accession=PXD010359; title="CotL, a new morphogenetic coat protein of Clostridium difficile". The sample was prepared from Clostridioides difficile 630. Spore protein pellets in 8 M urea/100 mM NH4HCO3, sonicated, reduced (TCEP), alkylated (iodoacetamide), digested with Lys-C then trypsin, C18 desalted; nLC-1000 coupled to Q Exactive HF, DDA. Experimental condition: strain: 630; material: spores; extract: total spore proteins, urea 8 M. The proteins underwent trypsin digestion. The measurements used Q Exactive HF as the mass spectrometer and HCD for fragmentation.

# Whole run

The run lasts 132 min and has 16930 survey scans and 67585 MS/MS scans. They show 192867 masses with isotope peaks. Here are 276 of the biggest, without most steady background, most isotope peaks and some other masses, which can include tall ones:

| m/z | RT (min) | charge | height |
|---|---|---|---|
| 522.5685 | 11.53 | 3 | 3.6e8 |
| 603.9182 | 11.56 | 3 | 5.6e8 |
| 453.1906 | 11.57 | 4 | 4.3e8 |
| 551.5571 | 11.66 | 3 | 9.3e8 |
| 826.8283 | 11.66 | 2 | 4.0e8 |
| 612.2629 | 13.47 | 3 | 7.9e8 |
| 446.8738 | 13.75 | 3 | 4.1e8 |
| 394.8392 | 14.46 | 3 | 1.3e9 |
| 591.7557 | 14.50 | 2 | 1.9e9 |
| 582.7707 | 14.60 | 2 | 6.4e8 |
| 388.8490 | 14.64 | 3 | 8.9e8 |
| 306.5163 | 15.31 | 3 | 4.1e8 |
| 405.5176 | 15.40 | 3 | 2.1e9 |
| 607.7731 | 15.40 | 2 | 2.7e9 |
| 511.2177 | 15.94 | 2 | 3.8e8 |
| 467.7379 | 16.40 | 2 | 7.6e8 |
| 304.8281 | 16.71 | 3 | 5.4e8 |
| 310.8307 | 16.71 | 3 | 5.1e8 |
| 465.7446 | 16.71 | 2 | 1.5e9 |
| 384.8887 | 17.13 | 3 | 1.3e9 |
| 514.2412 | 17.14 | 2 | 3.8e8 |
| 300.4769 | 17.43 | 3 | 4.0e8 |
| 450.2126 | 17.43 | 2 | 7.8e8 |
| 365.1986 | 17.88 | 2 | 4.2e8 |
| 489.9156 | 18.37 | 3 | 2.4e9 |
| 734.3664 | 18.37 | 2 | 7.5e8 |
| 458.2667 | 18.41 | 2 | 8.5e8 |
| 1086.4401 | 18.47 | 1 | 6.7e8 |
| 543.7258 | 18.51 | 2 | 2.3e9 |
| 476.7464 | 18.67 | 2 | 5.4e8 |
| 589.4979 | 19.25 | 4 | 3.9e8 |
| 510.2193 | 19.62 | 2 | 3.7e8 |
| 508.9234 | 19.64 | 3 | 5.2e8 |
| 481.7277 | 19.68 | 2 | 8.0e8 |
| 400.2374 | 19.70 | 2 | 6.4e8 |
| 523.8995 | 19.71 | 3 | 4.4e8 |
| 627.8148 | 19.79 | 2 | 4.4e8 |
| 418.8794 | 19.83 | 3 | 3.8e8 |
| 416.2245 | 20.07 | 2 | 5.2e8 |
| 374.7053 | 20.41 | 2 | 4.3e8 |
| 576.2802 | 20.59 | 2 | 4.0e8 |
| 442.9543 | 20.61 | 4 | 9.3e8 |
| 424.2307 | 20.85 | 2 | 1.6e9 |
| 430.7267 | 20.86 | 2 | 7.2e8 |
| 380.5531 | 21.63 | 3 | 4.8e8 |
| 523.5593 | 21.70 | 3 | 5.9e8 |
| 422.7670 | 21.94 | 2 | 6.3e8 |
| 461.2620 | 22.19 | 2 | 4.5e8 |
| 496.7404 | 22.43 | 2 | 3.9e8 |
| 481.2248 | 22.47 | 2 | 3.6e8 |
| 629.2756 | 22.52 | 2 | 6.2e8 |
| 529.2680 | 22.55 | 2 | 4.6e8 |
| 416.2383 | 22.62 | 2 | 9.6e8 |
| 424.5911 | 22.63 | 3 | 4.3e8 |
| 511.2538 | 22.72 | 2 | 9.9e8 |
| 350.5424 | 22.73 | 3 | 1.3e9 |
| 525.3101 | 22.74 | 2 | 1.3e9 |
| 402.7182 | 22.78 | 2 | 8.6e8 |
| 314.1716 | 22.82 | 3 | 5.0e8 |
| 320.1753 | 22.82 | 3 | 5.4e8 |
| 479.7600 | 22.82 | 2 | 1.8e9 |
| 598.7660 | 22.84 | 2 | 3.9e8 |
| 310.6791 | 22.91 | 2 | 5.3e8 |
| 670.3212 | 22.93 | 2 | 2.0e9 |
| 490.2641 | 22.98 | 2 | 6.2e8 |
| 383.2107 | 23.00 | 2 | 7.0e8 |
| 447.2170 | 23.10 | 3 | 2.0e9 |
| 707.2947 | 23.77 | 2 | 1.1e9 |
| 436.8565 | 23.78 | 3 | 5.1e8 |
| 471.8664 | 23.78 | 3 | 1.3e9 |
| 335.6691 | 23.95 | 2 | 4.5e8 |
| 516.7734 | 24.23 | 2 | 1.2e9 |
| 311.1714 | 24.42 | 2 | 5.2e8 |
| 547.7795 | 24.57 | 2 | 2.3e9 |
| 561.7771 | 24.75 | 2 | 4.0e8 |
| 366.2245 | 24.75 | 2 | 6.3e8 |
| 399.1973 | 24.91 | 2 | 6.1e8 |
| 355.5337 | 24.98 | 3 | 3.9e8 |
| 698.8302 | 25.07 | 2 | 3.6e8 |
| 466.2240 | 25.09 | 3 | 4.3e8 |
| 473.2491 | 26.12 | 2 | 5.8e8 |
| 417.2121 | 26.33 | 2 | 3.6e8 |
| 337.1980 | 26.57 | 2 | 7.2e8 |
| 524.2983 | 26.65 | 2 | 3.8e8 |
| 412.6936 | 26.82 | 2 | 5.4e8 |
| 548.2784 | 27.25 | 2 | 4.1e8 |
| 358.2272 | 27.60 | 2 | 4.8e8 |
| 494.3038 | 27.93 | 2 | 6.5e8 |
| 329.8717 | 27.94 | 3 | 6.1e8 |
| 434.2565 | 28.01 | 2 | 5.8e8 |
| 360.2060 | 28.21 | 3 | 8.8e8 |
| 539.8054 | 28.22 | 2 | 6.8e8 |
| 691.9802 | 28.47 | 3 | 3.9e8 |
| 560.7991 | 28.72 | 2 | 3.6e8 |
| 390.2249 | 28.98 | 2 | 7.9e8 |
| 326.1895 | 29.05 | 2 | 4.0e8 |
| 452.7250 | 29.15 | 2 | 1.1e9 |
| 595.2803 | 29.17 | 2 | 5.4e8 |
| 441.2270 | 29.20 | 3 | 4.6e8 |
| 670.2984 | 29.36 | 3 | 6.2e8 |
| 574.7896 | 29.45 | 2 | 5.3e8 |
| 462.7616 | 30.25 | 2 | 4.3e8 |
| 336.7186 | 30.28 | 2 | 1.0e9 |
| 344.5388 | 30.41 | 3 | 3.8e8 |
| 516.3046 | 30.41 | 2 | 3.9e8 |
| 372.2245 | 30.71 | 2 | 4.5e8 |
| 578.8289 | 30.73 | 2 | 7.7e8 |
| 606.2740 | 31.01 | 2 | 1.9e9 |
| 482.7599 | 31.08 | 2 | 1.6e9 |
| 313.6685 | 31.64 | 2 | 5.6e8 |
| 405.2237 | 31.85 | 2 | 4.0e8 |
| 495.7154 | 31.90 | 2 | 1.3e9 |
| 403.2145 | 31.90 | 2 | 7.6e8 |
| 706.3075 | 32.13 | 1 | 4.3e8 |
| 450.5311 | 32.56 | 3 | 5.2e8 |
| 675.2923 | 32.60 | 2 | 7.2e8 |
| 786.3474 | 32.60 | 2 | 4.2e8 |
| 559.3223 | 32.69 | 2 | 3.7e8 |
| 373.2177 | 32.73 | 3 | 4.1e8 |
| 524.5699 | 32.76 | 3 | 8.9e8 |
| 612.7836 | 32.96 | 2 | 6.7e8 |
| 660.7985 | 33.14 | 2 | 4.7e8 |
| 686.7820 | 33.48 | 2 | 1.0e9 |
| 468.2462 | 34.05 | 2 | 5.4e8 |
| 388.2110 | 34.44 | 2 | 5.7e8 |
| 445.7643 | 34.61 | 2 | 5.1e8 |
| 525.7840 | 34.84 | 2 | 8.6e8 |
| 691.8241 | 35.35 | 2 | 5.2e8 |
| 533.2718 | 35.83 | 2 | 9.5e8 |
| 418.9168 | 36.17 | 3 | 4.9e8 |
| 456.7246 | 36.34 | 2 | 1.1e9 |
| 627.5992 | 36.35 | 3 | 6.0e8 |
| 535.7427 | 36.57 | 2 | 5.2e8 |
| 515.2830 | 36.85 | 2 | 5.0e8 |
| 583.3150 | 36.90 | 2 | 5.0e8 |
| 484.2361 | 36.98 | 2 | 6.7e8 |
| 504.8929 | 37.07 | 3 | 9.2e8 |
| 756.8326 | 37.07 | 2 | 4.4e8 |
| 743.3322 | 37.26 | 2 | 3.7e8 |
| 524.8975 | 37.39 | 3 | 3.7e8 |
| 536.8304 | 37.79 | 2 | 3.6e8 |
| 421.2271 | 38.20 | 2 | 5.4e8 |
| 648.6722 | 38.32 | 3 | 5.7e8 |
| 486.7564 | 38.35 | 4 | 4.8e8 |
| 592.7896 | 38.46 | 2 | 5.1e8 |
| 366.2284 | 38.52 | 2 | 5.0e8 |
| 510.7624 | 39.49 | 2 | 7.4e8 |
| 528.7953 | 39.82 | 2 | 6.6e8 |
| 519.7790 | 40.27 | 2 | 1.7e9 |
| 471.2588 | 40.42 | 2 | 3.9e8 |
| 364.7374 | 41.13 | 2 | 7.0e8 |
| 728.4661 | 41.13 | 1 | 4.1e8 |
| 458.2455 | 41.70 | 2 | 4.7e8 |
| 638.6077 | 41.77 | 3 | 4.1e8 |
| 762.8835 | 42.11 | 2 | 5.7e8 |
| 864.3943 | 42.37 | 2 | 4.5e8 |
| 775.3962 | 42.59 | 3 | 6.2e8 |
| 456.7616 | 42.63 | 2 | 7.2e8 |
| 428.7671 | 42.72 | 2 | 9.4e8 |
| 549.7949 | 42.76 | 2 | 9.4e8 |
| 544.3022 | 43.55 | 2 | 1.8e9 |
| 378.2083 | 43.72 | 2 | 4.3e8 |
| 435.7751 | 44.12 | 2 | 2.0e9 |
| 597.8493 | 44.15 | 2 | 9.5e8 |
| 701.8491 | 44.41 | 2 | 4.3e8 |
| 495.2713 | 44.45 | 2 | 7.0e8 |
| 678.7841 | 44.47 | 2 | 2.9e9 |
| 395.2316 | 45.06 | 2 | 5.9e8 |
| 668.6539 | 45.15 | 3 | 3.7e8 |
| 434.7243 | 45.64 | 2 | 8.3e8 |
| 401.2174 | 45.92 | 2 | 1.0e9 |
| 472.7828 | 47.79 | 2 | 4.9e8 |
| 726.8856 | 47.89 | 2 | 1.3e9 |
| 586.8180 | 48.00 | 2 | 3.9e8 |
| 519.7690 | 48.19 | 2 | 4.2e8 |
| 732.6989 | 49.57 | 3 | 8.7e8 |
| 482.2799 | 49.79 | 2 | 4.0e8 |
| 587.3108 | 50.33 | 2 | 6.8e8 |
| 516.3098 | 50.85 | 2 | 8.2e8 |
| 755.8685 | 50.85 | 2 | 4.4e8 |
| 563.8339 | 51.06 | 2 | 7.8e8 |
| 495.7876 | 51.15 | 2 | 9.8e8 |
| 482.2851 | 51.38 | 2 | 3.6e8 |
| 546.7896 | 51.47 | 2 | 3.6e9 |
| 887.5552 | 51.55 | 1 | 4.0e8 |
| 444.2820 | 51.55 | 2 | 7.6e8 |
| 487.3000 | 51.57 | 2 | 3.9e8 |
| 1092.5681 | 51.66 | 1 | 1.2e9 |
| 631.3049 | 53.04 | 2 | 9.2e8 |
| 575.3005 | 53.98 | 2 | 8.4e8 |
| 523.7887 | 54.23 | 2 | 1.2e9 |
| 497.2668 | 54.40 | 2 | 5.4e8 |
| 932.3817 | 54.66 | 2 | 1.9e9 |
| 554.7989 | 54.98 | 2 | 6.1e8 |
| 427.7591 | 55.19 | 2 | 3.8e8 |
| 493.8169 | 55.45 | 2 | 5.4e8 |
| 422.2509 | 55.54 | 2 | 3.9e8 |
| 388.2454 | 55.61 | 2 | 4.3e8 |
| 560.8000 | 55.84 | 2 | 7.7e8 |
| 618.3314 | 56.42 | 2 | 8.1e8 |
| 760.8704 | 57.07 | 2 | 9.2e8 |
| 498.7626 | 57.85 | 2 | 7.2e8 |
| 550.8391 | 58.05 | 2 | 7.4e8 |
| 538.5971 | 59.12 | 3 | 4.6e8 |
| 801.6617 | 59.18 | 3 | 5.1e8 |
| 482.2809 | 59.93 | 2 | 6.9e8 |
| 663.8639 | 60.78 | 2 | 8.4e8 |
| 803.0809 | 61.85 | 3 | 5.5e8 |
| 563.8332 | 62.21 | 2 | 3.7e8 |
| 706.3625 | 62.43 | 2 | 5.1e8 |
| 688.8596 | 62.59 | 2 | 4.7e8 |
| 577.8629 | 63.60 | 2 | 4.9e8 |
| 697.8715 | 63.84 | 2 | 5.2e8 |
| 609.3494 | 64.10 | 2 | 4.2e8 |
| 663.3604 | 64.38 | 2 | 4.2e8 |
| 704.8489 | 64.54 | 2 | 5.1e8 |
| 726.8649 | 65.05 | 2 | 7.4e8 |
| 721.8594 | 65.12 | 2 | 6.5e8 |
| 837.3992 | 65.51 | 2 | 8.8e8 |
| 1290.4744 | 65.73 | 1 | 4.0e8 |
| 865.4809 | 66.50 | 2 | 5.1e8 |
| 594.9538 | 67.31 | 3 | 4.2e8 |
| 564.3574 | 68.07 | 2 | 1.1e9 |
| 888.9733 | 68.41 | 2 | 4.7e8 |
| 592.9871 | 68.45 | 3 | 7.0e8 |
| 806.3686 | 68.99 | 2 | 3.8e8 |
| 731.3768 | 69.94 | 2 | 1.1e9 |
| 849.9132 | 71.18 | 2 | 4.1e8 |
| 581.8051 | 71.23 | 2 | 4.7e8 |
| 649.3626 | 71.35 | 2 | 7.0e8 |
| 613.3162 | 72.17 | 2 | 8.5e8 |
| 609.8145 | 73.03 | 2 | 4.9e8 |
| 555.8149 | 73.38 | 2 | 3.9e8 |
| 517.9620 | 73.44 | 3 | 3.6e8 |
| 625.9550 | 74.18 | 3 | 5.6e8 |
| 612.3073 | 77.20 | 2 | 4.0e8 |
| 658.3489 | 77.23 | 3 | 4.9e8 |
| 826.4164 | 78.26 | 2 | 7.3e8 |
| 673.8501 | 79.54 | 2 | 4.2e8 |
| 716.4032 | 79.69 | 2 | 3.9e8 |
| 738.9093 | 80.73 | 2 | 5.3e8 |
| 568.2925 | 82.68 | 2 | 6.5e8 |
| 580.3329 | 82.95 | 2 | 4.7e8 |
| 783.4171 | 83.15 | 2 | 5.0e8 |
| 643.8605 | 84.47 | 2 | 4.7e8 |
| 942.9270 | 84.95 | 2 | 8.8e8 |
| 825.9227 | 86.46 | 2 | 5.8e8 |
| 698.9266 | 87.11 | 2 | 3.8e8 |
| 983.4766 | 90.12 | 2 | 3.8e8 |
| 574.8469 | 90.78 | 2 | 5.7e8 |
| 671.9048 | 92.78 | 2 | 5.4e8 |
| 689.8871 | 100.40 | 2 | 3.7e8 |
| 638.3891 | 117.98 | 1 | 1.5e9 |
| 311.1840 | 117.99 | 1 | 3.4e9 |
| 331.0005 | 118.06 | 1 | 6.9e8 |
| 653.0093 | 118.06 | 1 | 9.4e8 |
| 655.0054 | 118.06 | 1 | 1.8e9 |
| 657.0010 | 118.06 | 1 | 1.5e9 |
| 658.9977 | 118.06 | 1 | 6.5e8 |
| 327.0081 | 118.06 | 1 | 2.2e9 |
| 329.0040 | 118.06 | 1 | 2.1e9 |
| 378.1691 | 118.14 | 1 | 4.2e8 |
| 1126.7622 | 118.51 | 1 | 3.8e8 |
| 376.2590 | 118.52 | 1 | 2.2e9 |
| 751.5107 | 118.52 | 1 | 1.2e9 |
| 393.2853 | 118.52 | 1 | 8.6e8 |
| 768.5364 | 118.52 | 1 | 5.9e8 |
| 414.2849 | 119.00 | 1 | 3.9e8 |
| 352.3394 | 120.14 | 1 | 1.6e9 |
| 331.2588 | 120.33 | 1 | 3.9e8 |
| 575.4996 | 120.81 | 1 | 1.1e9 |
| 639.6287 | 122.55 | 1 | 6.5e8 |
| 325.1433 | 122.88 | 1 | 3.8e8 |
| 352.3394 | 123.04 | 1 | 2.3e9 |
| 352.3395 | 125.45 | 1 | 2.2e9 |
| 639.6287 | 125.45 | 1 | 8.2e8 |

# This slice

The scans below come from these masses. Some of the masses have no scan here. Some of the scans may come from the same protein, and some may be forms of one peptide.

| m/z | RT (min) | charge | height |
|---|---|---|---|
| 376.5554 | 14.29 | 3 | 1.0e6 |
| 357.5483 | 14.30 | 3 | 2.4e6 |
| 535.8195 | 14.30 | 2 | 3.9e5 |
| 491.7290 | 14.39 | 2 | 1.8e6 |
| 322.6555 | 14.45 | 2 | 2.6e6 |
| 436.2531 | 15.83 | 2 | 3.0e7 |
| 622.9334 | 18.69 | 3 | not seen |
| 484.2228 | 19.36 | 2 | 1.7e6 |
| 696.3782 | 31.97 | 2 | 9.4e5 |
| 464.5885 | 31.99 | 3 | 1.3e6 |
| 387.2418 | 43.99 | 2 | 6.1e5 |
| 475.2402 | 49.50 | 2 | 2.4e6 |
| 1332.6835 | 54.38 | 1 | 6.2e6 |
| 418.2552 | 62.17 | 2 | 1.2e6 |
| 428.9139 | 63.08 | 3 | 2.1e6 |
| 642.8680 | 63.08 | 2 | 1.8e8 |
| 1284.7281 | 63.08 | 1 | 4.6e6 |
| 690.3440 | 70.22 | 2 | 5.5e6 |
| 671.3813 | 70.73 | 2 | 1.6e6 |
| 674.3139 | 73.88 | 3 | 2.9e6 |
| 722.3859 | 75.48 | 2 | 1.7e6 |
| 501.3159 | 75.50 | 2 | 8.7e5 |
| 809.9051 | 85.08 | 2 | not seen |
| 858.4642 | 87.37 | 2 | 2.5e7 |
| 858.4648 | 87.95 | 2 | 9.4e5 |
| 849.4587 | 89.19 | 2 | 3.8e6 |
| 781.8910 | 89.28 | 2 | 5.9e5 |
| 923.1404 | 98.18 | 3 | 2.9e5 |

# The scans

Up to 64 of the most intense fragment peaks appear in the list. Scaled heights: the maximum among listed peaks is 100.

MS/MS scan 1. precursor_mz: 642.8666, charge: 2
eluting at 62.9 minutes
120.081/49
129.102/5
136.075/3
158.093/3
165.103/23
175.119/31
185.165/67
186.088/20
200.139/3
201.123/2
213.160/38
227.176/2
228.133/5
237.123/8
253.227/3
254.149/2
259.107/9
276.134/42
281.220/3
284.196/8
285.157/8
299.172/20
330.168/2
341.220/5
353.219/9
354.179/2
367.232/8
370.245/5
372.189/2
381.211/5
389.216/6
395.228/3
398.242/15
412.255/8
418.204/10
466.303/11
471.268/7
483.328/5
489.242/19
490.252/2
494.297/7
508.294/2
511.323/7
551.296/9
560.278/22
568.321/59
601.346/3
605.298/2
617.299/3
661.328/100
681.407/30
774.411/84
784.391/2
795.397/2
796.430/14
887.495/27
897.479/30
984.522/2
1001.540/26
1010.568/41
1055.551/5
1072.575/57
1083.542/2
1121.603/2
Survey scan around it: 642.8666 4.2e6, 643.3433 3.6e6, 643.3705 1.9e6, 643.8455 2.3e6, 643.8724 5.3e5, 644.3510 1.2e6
Peak identities: {"y7": 661.328, "y8": 774.411, "a2": 185.165, "y11": 1072.575, "b2": 213.160, "y1": 175.119, "y9": 887.495, "y10": 1001.540, "y6": 560.278, "int AN": 186.088, "int ANL": 299.172, "y5": 489.242, "b4": 398.242, "y4": 418.204, "int VAN": 285.157, "b3": 284.196, "int ANLI": 412.255, "b5-NH3": 494.297, "b5": 511.323, "a5": 483.328, "y11-NH3": 1055.551, "int NLI": 341.220, "int NL": 228.133, "b4-NH3": 381.211, "a4": 370.245, "y1-NH3": 158.093, "int NL-CO": 200.139, "int LI": 227.176}
Candidates:
1. LVANLITAAGADR, probability 99%

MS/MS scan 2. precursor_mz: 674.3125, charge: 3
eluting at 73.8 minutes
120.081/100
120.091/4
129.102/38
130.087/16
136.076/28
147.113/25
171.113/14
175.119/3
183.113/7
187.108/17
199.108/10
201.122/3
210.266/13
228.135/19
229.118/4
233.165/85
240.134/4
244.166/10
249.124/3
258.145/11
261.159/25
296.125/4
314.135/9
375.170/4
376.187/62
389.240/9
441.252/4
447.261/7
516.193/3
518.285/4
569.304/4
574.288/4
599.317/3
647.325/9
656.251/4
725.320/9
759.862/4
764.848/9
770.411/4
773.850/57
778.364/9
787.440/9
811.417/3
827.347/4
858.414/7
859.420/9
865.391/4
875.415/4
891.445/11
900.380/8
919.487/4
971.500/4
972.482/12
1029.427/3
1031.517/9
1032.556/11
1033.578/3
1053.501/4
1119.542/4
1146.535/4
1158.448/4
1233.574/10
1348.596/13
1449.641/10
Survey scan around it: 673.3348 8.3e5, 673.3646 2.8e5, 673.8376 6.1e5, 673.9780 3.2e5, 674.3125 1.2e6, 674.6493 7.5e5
Peak identities: no assignments
Candidates: unknown

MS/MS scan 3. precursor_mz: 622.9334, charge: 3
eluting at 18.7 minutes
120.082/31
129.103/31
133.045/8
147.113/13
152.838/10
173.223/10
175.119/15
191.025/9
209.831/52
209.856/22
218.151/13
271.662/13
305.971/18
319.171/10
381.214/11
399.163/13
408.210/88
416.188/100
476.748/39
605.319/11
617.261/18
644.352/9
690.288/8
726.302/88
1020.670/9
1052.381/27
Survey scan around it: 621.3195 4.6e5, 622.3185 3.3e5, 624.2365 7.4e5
Peak identities: no assignments
Candidates: unassigned

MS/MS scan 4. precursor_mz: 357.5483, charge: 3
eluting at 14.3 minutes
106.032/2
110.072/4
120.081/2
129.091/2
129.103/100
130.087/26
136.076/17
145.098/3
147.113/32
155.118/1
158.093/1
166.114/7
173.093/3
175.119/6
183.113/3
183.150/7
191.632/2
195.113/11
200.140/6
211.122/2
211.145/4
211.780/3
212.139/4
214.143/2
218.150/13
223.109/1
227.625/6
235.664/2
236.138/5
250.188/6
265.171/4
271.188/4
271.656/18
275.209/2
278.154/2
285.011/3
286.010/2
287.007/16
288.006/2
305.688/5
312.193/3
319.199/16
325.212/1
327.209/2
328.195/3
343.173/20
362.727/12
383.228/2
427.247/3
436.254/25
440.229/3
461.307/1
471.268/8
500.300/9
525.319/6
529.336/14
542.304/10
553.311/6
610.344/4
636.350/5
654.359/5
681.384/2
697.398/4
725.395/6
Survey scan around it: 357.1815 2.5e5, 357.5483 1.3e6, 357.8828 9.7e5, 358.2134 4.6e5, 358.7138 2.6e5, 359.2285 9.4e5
Peak identities: {"y1-H2O": 129.103, "y1": 147.113, "y1-NH3": 130.087, "y8 2+": 436.254, "int ARD": 343.173, "b5 2+": 271.656, "y3": 319.199, "y5": 529.336, "y2": 218.150, "b5": 542.304, "y9 2+": 500.300, "int KARD": 471.268, "b2": 200.140, "y5 2+": 265.171, "int PIT": 312.193, "b2-NH3": 183.113, "b8 2+": 427.247, "int ARDP": 440.229, "b4 2+": 214.143, "int PITA": 383.228}
Candidates:
1. AKARDPITAK, probability 99%

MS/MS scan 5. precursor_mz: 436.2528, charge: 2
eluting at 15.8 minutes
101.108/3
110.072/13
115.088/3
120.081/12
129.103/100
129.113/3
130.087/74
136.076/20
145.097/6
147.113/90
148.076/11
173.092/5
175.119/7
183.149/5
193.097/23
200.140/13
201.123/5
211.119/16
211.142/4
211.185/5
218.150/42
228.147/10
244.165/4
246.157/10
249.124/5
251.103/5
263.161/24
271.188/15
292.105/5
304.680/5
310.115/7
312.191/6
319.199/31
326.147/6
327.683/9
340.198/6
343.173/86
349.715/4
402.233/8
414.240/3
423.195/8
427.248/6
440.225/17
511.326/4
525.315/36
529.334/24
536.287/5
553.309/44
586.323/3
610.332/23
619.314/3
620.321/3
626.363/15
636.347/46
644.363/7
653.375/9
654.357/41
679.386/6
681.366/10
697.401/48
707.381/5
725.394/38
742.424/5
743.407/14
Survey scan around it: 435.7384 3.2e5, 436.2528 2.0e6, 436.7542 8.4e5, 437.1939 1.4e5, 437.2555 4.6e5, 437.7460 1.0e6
Against scan 4, this peptide measures about 199.13 Da lighter. Shared peaks include scan 4's y1, y2, y3 and y5. Moved by the same mass, divided by the ion's charge: scan 4's b5 to 343.173 (b3 here), b8 2+ to 327.683 (b6 2+ here).
Peak identities: {"y1-H2O": 129.103, "y1": 147.113, "b3": 343.173, "y1-NH3": 130.087, "a7": 697.401, "b6-H2O": 636.347, "b5": 553.309, "y2": 218.150, "b6": 654.357, "b7": 725.394, "a5": 525.315, "y3": 319.199, "y5": 529.334, "b4": 440.225, "b2-NH3": 211.119, "a6": 626.363, "y2-H2O": 200.140, "b2": 228.147, "b6 2+": 327.683, "b4-NH3": 423.195, "y6": 644.363, "int PIT": 312.191, "parent-H2O 2+": 427.248, "int TA-CO": 145.097, "b3-NH3": 326.147, "b7-H2O": 707.381, "y2-NH3": 201.123, "int TA": 173.092, "b5-NH3": 536.287, "y5-H2O": 511.326, "imm R": 129.113, "imm K": 101.108}
Candidates:
1. ARDPITAK, probability 99%

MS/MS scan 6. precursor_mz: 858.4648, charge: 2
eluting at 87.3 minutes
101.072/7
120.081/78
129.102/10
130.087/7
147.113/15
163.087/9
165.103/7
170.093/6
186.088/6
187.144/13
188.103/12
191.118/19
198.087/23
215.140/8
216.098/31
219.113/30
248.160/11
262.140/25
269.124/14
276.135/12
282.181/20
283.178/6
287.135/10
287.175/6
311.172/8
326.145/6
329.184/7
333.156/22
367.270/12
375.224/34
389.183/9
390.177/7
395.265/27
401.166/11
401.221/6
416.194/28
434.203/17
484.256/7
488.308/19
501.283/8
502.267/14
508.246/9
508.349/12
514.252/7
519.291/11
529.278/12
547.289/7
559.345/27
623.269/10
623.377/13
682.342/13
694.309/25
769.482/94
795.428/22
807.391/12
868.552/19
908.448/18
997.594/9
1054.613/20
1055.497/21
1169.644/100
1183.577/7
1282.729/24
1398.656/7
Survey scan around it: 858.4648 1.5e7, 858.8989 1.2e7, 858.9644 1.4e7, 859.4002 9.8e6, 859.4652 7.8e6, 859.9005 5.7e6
Peak identities: {"y11": 1169.644, "y7": 769.482, "imm F": 120.081, "y3": 375.224, "int NT": 216.098, "b2": 219.113, "b4-H2O": 416.194, "int PIAI": 395.265, "y5": 559.345, "y2": 262.140, "y12": 1282.729, "int NT-H2O": 198.087, "b3": 333.156, "y10": 1054.613, "int PIA": 282.181, "a2": 191.118, "y8": 868.552, "y4": 488.308, "b4": 434.203, "y1": 147.113, "int ANT-H2O": 269.124, "int TL-CO": 187.144, "int PIAIID": 623.377, "b5-H2O": 529.278, "int NT-CO": 188.103, "int PIAII": 508.349, "a5": 519.291, "int N(deam)GEV": 401.166, "int ANT": 287.135, "y1-H2O": 129.102, "y9": 997.594, "int TL": 215.140, "int NTL-H2O": 311.172, "int NTL": 329.184, "y1-NH3": 130.087, "b5": 547.289, "int AN": 186.088}
Candidates:
1. FANTLN(deam)GEVPIAIIDK, probability 99%

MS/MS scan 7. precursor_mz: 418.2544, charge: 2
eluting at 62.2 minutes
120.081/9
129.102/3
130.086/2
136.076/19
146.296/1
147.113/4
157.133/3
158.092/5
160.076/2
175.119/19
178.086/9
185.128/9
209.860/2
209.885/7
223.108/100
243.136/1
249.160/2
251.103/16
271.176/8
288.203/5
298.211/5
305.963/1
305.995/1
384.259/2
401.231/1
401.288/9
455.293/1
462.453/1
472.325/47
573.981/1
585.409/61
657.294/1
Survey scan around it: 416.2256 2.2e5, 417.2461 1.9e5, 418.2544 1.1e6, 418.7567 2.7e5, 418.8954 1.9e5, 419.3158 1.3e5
Peak identities: {"a2": 223.108, "y5": 585.409, "y4": 472.325, "y1": 175.119, "imm Y": 136.076, "b2": 251.103, "y3": 401.288, "int IA": 185.128, "y2-NH3": 271.176, "y2": 288.203, "int IAL": 298.211, "y1-NH3": 158.092, "int IA-CO": 157.133, "y3-NH3": 384.259}
Candidates:
1. SYIALLR, probability 99%

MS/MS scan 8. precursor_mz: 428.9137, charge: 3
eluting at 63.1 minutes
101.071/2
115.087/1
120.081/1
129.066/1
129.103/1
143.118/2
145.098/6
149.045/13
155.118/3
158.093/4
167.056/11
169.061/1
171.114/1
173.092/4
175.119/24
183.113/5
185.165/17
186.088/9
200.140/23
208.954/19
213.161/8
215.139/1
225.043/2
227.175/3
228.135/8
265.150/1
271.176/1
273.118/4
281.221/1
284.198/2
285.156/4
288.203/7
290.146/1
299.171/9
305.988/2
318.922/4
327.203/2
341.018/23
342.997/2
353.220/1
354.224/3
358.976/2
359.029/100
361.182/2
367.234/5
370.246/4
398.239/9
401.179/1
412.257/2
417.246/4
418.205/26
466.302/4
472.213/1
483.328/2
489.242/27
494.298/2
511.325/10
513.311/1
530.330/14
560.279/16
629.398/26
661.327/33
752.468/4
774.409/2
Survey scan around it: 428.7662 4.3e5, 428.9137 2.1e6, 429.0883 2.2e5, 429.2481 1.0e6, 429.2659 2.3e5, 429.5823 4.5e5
Same neutral mass as scan 1, in a different charge state and at about the same time. The peaks in common include that scan's b4, b5, y1, y4, y5, y6, y7 and y8.
Peak identities: {"y7": 661.327, "y5": 489.242, "y4": 418.205, "y1": 175.119, "a2": 185.165, "y6": 560.279, "b5": 511.325, "b4": 398.239, "int ANL": 299.171, "b2": 213.161, "int VAN": 285.156, "y1-NH3": 158.093, "a4": 370.246, "y2-NH3": 273.118, "y8": 774.409, "y3": 361.182, "int ANLI": 412.257, "b5-NH3": 494.298, "a5": 483.328, "b3": 284.198, "y5-NH3": 472.213, "y2": 290.146, "y4-NH3": 401.179}
Candidates:
1. LVANLITAAGADR, probability 99%

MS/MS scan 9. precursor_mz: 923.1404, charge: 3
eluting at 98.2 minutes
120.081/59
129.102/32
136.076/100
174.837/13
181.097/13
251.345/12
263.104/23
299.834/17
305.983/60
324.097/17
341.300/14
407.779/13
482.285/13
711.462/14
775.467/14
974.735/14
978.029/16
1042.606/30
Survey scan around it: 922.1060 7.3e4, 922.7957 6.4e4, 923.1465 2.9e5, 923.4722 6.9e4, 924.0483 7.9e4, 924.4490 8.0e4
Peak identities: no assignments
Candidates: unassigned

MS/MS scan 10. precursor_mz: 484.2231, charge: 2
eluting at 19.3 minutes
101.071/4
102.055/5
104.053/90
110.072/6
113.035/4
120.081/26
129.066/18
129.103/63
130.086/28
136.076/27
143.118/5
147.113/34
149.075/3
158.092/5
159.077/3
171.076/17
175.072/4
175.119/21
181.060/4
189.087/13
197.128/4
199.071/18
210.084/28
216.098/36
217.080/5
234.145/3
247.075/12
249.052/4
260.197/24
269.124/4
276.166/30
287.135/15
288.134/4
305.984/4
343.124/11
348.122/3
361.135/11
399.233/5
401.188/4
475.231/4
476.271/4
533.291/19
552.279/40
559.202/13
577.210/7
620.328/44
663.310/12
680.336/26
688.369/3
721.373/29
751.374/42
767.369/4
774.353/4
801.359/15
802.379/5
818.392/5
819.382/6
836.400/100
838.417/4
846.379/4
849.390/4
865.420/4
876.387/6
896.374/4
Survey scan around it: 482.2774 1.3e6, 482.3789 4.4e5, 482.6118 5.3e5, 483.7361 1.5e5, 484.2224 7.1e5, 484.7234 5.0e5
Peak identities: {"y8": 836.400, "imm M": 104.053, "y1-H2O": 129.103, "y6": 620.328, "y1": 147.113, "y7": 721.373, "y1-NH3": 130.086, "y2": 260.197, "y5": 533.291, "b2": 247.075, "int N(deam)TSG": 361.135, "y8-H2O": 818.392, "imm E": 102.055, "y4": 476.271, "b3": 348.122}
Candidates:
1. MN(deam)TSGSEIK, probability 99%

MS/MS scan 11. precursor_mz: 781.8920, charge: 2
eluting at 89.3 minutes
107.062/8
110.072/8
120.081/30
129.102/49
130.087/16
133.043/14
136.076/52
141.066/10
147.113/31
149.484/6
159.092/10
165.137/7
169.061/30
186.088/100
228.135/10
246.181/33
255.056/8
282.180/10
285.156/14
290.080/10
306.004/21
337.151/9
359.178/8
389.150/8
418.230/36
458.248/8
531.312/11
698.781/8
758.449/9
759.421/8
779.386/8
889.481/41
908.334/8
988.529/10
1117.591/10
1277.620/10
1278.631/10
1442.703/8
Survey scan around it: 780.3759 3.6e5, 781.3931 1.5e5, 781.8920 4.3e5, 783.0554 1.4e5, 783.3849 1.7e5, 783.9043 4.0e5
Peak identities: {"b2": 186.088, "y1-H2O": 129.102, "y8": 889.481, "y4": 418.230, "y2": 246.181, "y1": 147.113, "b2-NH3": 169.061, "y1-NH3": 130.087, "imm C(cam)": 133.043, "b3": 285.156, "y5": 531.312, "y10": 1117.591, "int C(cam)E": 290.080, "y11 isotope": 1278.631, "y11": 1277.620, "int NL": 228.135, "int VC(cam)E": 389.150}
Candidates:
1. ANVC(cam)EVMNLIGDVK with an M+1 precursor, probability 99%

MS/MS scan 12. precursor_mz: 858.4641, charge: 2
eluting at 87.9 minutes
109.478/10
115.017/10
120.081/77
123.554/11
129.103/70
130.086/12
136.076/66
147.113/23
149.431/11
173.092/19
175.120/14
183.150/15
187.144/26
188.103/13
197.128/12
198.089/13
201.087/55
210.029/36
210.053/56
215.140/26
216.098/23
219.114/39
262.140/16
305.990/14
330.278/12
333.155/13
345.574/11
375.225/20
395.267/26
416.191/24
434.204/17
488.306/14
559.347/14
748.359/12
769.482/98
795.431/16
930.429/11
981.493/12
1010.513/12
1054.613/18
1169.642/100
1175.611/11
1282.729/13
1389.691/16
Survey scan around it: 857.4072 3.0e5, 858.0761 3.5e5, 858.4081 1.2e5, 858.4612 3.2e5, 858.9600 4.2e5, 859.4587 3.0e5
Same precursor as scan 6. Shared peaks include scan 6's y2, y3, y4, y5, y7, y10, y11 and y12.
Peak identities: {"y11": 1169.642, "y7": 769.482, "imm F": 120.081, "y1-H2O": 129.103, "b2": 219.114, "int TL": 215.140, "int PIAI": 395.267, "int TL-CO": 187.144, "b4-H2O": 416.191, "y1": 147.113, "int NT": 216.098, "y3": 375.225, "y10": 1054.613, "b4": 434.204, "y2": 262.140, "y5": 559.347, "y4": 488.306, "int NT-CO": 188.103, "int NT-H2O": 198.089, "b3": 333.155, "y12": 1282.729, "y1-NH3": 130.086, "int VP": 197.128, "b9-NH3": 930.429}
Candidates:
1. FANTLN(deam)GEVPIAIIDK, probability 90%

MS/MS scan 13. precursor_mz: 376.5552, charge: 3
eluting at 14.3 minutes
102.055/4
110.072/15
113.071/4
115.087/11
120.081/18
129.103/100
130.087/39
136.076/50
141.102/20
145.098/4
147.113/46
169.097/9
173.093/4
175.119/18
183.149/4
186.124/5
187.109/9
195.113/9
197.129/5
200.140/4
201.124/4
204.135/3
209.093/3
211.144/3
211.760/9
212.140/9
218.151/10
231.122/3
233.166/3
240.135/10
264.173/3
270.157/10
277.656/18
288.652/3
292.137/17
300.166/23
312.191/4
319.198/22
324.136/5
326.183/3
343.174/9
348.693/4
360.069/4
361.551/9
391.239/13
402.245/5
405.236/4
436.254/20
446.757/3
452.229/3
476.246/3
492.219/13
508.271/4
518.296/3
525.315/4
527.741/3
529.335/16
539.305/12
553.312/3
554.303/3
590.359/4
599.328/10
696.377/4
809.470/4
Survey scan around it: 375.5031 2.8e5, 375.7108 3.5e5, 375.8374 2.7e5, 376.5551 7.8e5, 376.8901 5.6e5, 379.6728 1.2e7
Against scan 4, this peptide measures about 57.02 Da heavier. Shared peaks include scan 4's y1, y2, y3, y5 and y8 2+. Shifted by that mass, divided by the ion's charge: scan 4's b5 to 599.328, b5 2+ to 300.166.
Peak identities: {"y1-H2O": 129.103, "y1": 147.113, "y1-NH3": 130.087, "b5 2+": 300.166, "y3": 319.198, "y8 2+": 436.254, "b2-H2O 2+": 120.081, "y5": 529.335, "y2": 218.151, "b2-NH3": 240.135, "b5": 599.328, "int ARD": 343.174, "b6": 696.377, "y2-H2O": 200.140, "int PIT": 312.191, "b7 2+": 405.236, "b6 2+": 348.693, "b7": 809.470, "y2-NH3": 201.124, "b8-H2O 2+": 446.757}
Candidates:
1. (cam)-AKARDPITAK, probability 55%
2. AK(cam)ARDPITAK, probability 20%
Too few site-determining ions to place the modification firmly.

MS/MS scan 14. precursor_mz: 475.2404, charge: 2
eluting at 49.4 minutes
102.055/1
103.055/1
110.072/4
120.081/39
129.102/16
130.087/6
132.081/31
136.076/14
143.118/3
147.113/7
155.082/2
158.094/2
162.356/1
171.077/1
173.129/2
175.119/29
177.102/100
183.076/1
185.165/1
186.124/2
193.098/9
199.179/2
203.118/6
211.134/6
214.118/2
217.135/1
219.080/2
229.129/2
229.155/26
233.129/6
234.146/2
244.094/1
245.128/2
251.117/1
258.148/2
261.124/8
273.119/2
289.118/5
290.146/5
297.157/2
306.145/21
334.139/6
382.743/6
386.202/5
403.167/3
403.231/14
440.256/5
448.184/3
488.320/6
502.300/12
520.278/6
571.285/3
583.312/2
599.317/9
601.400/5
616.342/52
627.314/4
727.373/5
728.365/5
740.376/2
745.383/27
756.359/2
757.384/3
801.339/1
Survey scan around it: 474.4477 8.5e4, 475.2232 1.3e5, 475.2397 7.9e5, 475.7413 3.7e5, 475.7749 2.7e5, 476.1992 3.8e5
Peak identities: {"y5": 616.342, "a3": 306.145, "y1-H2O": 129.102, "y4": 502.300, "y5-NH3": 599.317, "y1": 147.113, "b3": 334.139, "y1-NH3": 130.087, "b4": 448.184}
Candidates:
1. TMTNQNIK, probability 75%

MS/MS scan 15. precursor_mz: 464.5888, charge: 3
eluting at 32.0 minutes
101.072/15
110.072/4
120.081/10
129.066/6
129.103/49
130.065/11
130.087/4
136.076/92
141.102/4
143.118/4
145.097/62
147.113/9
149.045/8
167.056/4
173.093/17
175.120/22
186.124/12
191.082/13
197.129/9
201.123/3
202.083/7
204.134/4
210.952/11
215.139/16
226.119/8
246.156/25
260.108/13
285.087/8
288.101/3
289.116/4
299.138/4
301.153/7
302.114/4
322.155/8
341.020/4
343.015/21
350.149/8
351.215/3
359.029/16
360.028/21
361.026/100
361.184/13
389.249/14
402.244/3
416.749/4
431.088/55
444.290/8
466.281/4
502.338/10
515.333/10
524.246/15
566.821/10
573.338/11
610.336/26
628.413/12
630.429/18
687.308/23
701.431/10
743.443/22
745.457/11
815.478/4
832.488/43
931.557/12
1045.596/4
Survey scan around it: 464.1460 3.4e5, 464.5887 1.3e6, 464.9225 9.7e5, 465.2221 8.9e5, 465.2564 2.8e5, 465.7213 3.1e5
Peak identities: {"a2": 145.097, "y7": 832.488, "y11 2+": 610.336, "y1": 175.120, "y5": 630.429, "b2": 173.093, "y3": 389.249, "y8": 931.557, "y3-H2O 2+": 186.124, "y6": 745.457, "y4": 502.338, "y10 2+": 566.821, "int SNV": 301.153, "y7 2+": 416.749, "y9": 1045.596, "int SSN": 289.116, "y8 2+": 466.281}
Candidates:
1. TASSNVSDKITIR, probability 99%

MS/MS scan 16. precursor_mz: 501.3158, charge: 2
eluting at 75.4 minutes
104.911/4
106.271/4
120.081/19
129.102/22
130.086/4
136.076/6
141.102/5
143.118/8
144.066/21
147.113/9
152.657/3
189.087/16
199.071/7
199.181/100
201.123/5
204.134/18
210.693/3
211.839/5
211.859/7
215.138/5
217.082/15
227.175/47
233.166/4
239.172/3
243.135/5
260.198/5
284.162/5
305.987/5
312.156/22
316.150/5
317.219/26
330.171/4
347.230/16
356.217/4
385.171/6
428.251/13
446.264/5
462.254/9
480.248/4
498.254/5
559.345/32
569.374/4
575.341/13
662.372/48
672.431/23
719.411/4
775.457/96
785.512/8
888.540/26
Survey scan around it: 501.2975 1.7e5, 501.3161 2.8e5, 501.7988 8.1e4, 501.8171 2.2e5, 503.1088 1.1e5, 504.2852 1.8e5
Peak identities: {"a2": 199.181, "y7": 775.457, "y6": 662.372, "b2": 227.175, "y8": 888.540, "y1-H2O": 129.102, "y3": 347.230, "y5": 575.341, "y1": 147.113, "y4": 462.254, "int SID": 316.150, "int IS": 201.123, "y2": 260.198, "y1-NH3": 130.086}
Candidates:
1. ILISIDSLK, probability 99%

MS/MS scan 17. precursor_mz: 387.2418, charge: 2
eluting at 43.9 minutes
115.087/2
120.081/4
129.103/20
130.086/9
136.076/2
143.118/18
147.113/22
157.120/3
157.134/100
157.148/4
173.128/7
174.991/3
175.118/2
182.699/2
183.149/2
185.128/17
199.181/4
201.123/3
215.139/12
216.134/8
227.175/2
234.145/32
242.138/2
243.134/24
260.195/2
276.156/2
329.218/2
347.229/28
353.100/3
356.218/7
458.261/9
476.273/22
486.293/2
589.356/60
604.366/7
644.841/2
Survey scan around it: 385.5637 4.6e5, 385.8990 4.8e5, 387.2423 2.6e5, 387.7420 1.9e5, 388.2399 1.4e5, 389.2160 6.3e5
Peak identities: {"a2": 157.134, "y5": 589.356, "y2": 234.145, "y3": 347.229, "int IE": 243.134, "y4": 476.273, "y1": 147.113, "y1-H2O": 129.103, "b2": 185.128, "int IE-CO": 215.139, "y1-NH3": 130.086, "y4-H2O": 458.261, "y2-H2O": 216.134, "int IIE": 356.218, "int LS-CO": 173.128, "int II-CO": 199.181, "int LS": 201.123, "y3-H2O": 329.218, "int II": 227.175}
Candidates:
1. AIIELSK, probability 90%

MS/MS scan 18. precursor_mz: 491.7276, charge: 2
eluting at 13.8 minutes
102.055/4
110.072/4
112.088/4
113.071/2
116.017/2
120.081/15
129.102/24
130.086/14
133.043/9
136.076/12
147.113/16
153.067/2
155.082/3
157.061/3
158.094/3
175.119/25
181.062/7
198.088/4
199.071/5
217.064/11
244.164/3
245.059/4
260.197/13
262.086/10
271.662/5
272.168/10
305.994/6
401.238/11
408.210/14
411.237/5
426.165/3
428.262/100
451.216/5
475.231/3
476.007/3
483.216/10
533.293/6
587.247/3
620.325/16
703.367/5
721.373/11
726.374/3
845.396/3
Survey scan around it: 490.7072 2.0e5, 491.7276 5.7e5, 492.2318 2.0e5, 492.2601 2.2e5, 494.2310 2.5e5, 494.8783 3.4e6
Relative to scan 10, the neutral mass is about 15.01 Da heavier. The peaks in common include scan 10's y1, y2, y5, y6 and y7. Shifted by that mass: scan 10's b2 to 262.086.
Peak identities: {"y1-H2O": 129.102, "y6": 620.325, "y1": 147.113, "y1-NH3": 130.086, "y2": 260.197, "y7": 721.373, "b2": 262.086, "parent-NH3 2+": 483.216, "y5": 533.293, "y7-H2O": 703.367, "b2-NH3": 245.059, "b2-CH4SO": 198.088, "imm E": 102.055}
Candidates:
1. M(ox)NTSGSEIK, probability 99%

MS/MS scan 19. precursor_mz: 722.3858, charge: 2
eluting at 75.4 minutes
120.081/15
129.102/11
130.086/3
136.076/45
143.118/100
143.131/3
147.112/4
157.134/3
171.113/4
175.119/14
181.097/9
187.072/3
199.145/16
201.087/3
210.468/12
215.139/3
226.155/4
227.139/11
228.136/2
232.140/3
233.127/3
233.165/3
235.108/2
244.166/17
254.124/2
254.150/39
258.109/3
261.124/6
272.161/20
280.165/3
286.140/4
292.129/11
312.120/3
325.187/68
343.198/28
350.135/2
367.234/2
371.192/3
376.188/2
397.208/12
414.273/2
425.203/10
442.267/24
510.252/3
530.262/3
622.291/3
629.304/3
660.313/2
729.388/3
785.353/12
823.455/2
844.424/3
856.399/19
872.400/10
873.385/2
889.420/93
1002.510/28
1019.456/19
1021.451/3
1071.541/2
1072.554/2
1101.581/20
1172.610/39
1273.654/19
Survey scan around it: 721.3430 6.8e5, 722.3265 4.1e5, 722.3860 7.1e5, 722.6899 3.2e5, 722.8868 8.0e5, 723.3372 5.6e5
Peak identities: {"a1": 143.118, "y7": 889.420, "b3-H2O": 325.187, "imm Y": 136.076, "b2-H2O": 254.150, "y10": 1172.610, "b3": 343.198, "y8": 1002.510, "b4": 442.267, "b2": 272.161, "y9": 1101.581, "y11": 1273.654, "a2": 244.166, "y1": 175.119, "int GYA": 292.129, "y7-NH3": 872.400, "int PY": 261.124, "b1": 171.113, "y5": 629.304, "int PY-CO": 233.127, "int YA": 235.108, "a4": 414.273}
Candidates:
1. (cam)-ITAVIPYYGYAR, probability 85%

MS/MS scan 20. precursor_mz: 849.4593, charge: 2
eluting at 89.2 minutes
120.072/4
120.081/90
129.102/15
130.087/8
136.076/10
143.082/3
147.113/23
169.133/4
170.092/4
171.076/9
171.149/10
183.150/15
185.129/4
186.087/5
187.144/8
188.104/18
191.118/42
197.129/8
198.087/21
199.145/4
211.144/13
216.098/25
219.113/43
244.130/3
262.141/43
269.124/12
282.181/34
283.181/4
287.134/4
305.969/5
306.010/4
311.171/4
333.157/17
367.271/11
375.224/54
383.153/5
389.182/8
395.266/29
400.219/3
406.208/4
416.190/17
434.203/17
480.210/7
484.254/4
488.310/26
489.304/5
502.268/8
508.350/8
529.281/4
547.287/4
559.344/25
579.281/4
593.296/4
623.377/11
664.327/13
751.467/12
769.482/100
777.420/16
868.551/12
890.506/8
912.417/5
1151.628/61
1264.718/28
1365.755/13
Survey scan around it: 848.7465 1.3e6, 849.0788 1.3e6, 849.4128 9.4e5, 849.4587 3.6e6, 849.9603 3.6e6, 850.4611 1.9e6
Compared with scan 12, this peptide measures about 18.01 Da lighter. Recurring here: scan 12's b3, b4, y1, y2, y3, y4, y5 and y7. Moved by the same mass: scan 12's y11 to 1151.628, y12 to 1264.718.
Peak identities: {"y7": 769.482, "imm F": 120.081, "y11": 1151.628, "y3": 375.224, "b2": 219.113, "y2": 262.141, "a2": 191.118, "int PIA": 282.181, "int PIAI": 395.266, "y12": 1264.718, "y4": 488.310, "y5": 559.344, "int NT": 216.098, "y1": 147.113, "int NT-H2O": 198.087, "int NT-CO": 188.104, "b4-H2O": 416.190, "b4": 434.203, "b3": 333.157, "y1-H2O": 129.102, "int PI-CO": 183.150, "y13": 1365.755, "int PI": 211.144, "y7-H2O": 751.467, "y8": 868.551, "int ANT-H2O": 269.124, "int PIAIID": 623.377, "int VP": 197.129, "y1-NH3": 130.087, "int PIAII": 508.350, "b9-NH3": 912.417, "int AN": 186.087, "int IA": 185.129, "int VP-CO": 169.133, "int ANT": 287.134, "b5-H2O": 529.281, "a4": 406.208, "b5": 547.287, "int ANTL": 400.219, "y2-H2O": 244.130}
Candidates:
1. FANTLN(-nh3)GEVPIAIIDK, probability 70%

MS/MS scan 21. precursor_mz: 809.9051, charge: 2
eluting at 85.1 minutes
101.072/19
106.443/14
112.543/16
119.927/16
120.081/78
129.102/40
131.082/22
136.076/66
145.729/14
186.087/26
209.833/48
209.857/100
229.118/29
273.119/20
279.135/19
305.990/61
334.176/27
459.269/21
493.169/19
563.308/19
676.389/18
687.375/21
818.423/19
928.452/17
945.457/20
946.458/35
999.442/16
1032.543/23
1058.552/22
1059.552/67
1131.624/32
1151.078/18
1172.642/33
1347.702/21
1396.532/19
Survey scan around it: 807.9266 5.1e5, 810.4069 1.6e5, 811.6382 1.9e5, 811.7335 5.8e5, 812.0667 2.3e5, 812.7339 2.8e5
Peak identities: {"y9 isotope": 1059.552, "y8 isotope": 946.458, "y9": 1058.552, "y6": 687.375, "y4": 459.269, "y8": 945.457, "a2": 101.072, "y8-NH3": 928.452}
Candidates:
1. GATSEIIEELDNGLR with an M+2 precursor, probability 65%

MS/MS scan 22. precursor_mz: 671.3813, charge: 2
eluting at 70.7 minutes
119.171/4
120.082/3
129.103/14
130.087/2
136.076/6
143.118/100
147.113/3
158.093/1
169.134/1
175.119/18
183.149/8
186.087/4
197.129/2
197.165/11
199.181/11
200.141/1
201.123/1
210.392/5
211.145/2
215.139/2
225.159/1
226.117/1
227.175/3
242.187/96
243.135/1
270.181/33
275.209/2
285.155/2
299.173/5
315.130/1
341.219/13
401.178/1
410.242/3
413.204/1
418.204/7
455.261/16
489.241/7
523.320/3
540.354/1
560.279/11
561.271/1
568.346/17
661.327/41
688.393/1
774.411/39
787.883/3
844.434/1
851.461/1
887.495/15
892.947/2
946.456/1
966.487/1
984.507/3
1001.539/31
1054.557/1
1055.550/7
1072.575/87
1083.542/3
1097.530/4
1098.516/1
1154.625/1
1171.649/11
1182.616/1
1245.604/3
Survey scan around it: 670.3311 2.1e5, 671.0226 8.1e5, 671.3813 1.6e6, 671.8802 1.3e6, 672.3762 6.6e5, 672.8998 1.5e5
Against scan 8, this peptide measures about 57.03 Da heavier. Shared peaks include that scan's y1, y4, y5, y6, y7 and y8. Moved by the same mass: that scan's b3 to 341.219, b4 to 455.261, b5 to 568.346.
Peak identities: {"a1": 143.118, "a2": 242.187, "y11": 1072.575, "y7": 661.327, "y8": 774.411, "b2": 270.181, "y10": 1001.539, "y1": 175.119, "b5": 568.346, "b4": 455.261, "y9": 887.495, "b3": 341.219, "y6": 560.279, "y12": 1171.649, "int LI-CO": 199.181, "y11-NH3": 1055.550, "y5": 489.241, "y4": 418.204, "int ANL": 299.173, "int AN": 186.087, "int LI": 227.175, "y10-NH3": 984.507, "int IT-H2O": 197.129, "int IT": 215.139, "int VAN": 285.155, "y4-NH3": 401.178, "y11-H2O": 1054.557, "y1-NH3": 158.093, "int AGAD": 315.130, "y12-NH3": 1154.625, "a5": 540.354}
Candidates:
1. (cam)-LVANLITAAGADR, probability 85%

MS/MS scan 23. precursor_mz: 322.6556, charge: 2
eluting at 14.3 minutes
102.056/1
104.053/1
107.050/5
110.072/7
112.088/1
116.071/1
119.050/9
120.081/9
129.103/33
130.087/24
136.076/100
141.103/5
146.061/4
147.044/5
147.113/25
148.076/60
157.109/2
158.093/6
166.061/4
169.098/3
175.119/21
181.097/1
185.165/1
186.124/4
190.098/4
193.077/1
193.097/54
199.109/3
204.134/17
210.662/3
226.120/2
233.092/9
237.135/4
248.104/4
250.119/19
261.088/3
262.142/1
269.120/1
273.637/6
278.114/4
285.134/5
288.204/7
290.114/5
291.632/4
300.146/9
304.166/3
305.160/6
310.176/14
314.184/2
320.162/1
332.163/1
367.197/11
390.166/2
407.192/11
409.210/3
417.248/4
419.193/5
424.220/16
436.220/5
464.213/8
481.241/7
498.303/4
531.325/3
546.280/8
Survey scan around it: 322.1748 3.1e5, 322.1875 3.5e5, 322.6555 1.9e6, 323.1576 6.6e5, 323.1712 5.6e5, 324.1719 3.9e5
Peak identities: no assignments
Candidates: unassigned

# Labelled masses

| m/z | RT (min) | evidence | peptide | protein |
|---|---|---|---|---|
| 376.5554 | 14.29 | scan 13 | (cam)-AKARDPITAK (uncertain) | prs, if the peptide is right |
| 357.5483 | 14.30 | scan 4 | AKARDPITAK | prs |
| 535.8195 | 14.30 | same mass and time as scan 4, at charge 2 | AKARDPITAK | prs |
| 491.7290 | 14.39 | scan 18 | M(ox)NTSGSEIK | prs |
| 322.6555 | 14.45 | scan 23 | unassigned | - |
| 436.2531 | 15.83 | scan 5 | ARDPITAK | prs |
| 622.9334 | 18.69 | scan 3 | unassigned | - |
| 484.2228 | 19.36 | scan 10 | MN(deam)TSGSEIK | prs |
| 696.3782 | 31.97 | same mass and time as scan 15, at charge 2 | TASSNVSDKITIR | DUF1697 domain-containing protein (Q186S8) |
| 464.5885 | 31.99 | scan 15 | TASSNVSDKITIR | DUF1697 domain-containing protein (Q186S8) |
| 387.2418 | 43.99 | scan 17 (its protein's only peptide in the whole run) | AIIELSK | cbiG (rests on one peptide) |
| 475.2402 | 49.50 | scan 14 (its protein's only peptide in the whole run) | TMTNQNIK (uncertain) | Phage protein (Q18A99), if the peptide is right (rests on one peptide) |
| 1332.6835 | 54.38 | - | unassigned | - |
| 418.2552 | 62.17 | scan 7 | SYIALLR | DUF1697 domain-containing protein (Q186S8) |
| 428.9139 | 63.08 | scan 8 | LVANLITAAGADR | prs |
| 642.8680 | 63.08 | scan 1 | LVANLITAAGADR | prs |
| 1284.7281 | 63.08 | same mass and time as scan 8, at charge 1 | LVANLITAAGADR | prs |
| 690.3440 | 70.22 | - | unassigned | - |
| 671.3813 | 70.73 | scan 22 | (cam)-LVANLITAAGADR | prs |
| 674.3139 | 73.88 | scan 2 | unassigned | - |
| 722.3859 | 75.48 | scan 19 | (cam)-ITAVIPYYGYAR | prs |
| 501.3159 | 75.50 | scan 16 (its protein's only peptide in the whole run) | ILISIDSLK | garK (rests on one peptide) |
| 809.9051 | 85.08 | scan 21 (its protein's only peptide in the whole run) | GATSEIIEELDNGLR with an M+2 precursor (uncertain) | garK, if the peptide is right (rests on one peptide) |
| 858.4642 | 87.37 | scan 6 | FANTLN(deam)GEVPIAIIDK | prs |
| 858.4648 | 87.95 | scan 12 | FANTLN(deam)GEVPIAIIDK | prs |
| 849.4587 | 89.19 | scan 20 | FANTLN(-nh3)GEVPIAIIDK (uncertain) | prs, if the peptide is right |
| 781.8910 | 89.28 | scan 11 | ANVC(cam)EVMNLIGDVK with an M+1 precursor | prs |
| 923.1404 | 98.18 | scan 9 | unassigned | - |

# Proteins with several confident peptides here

- Scans 1, 4, 5, 6, 8, 10, 11, 12, 18, 19 and 22: 7 peptides of Ribose-phosphate pyrophosphokinase (prs, Q181B3). These scans cover residues 1-9, 89-100, 105-127, 183-198 and 203-216 of its 316 residues. Scans 13 and 20 may belong here too.
- Scans 7 and 15: 2 peptides of DUF1697 domain-containing protein (CD630_17210, Q186S8). These scans cover residues 3-9 and 156-168 of its 180 residues.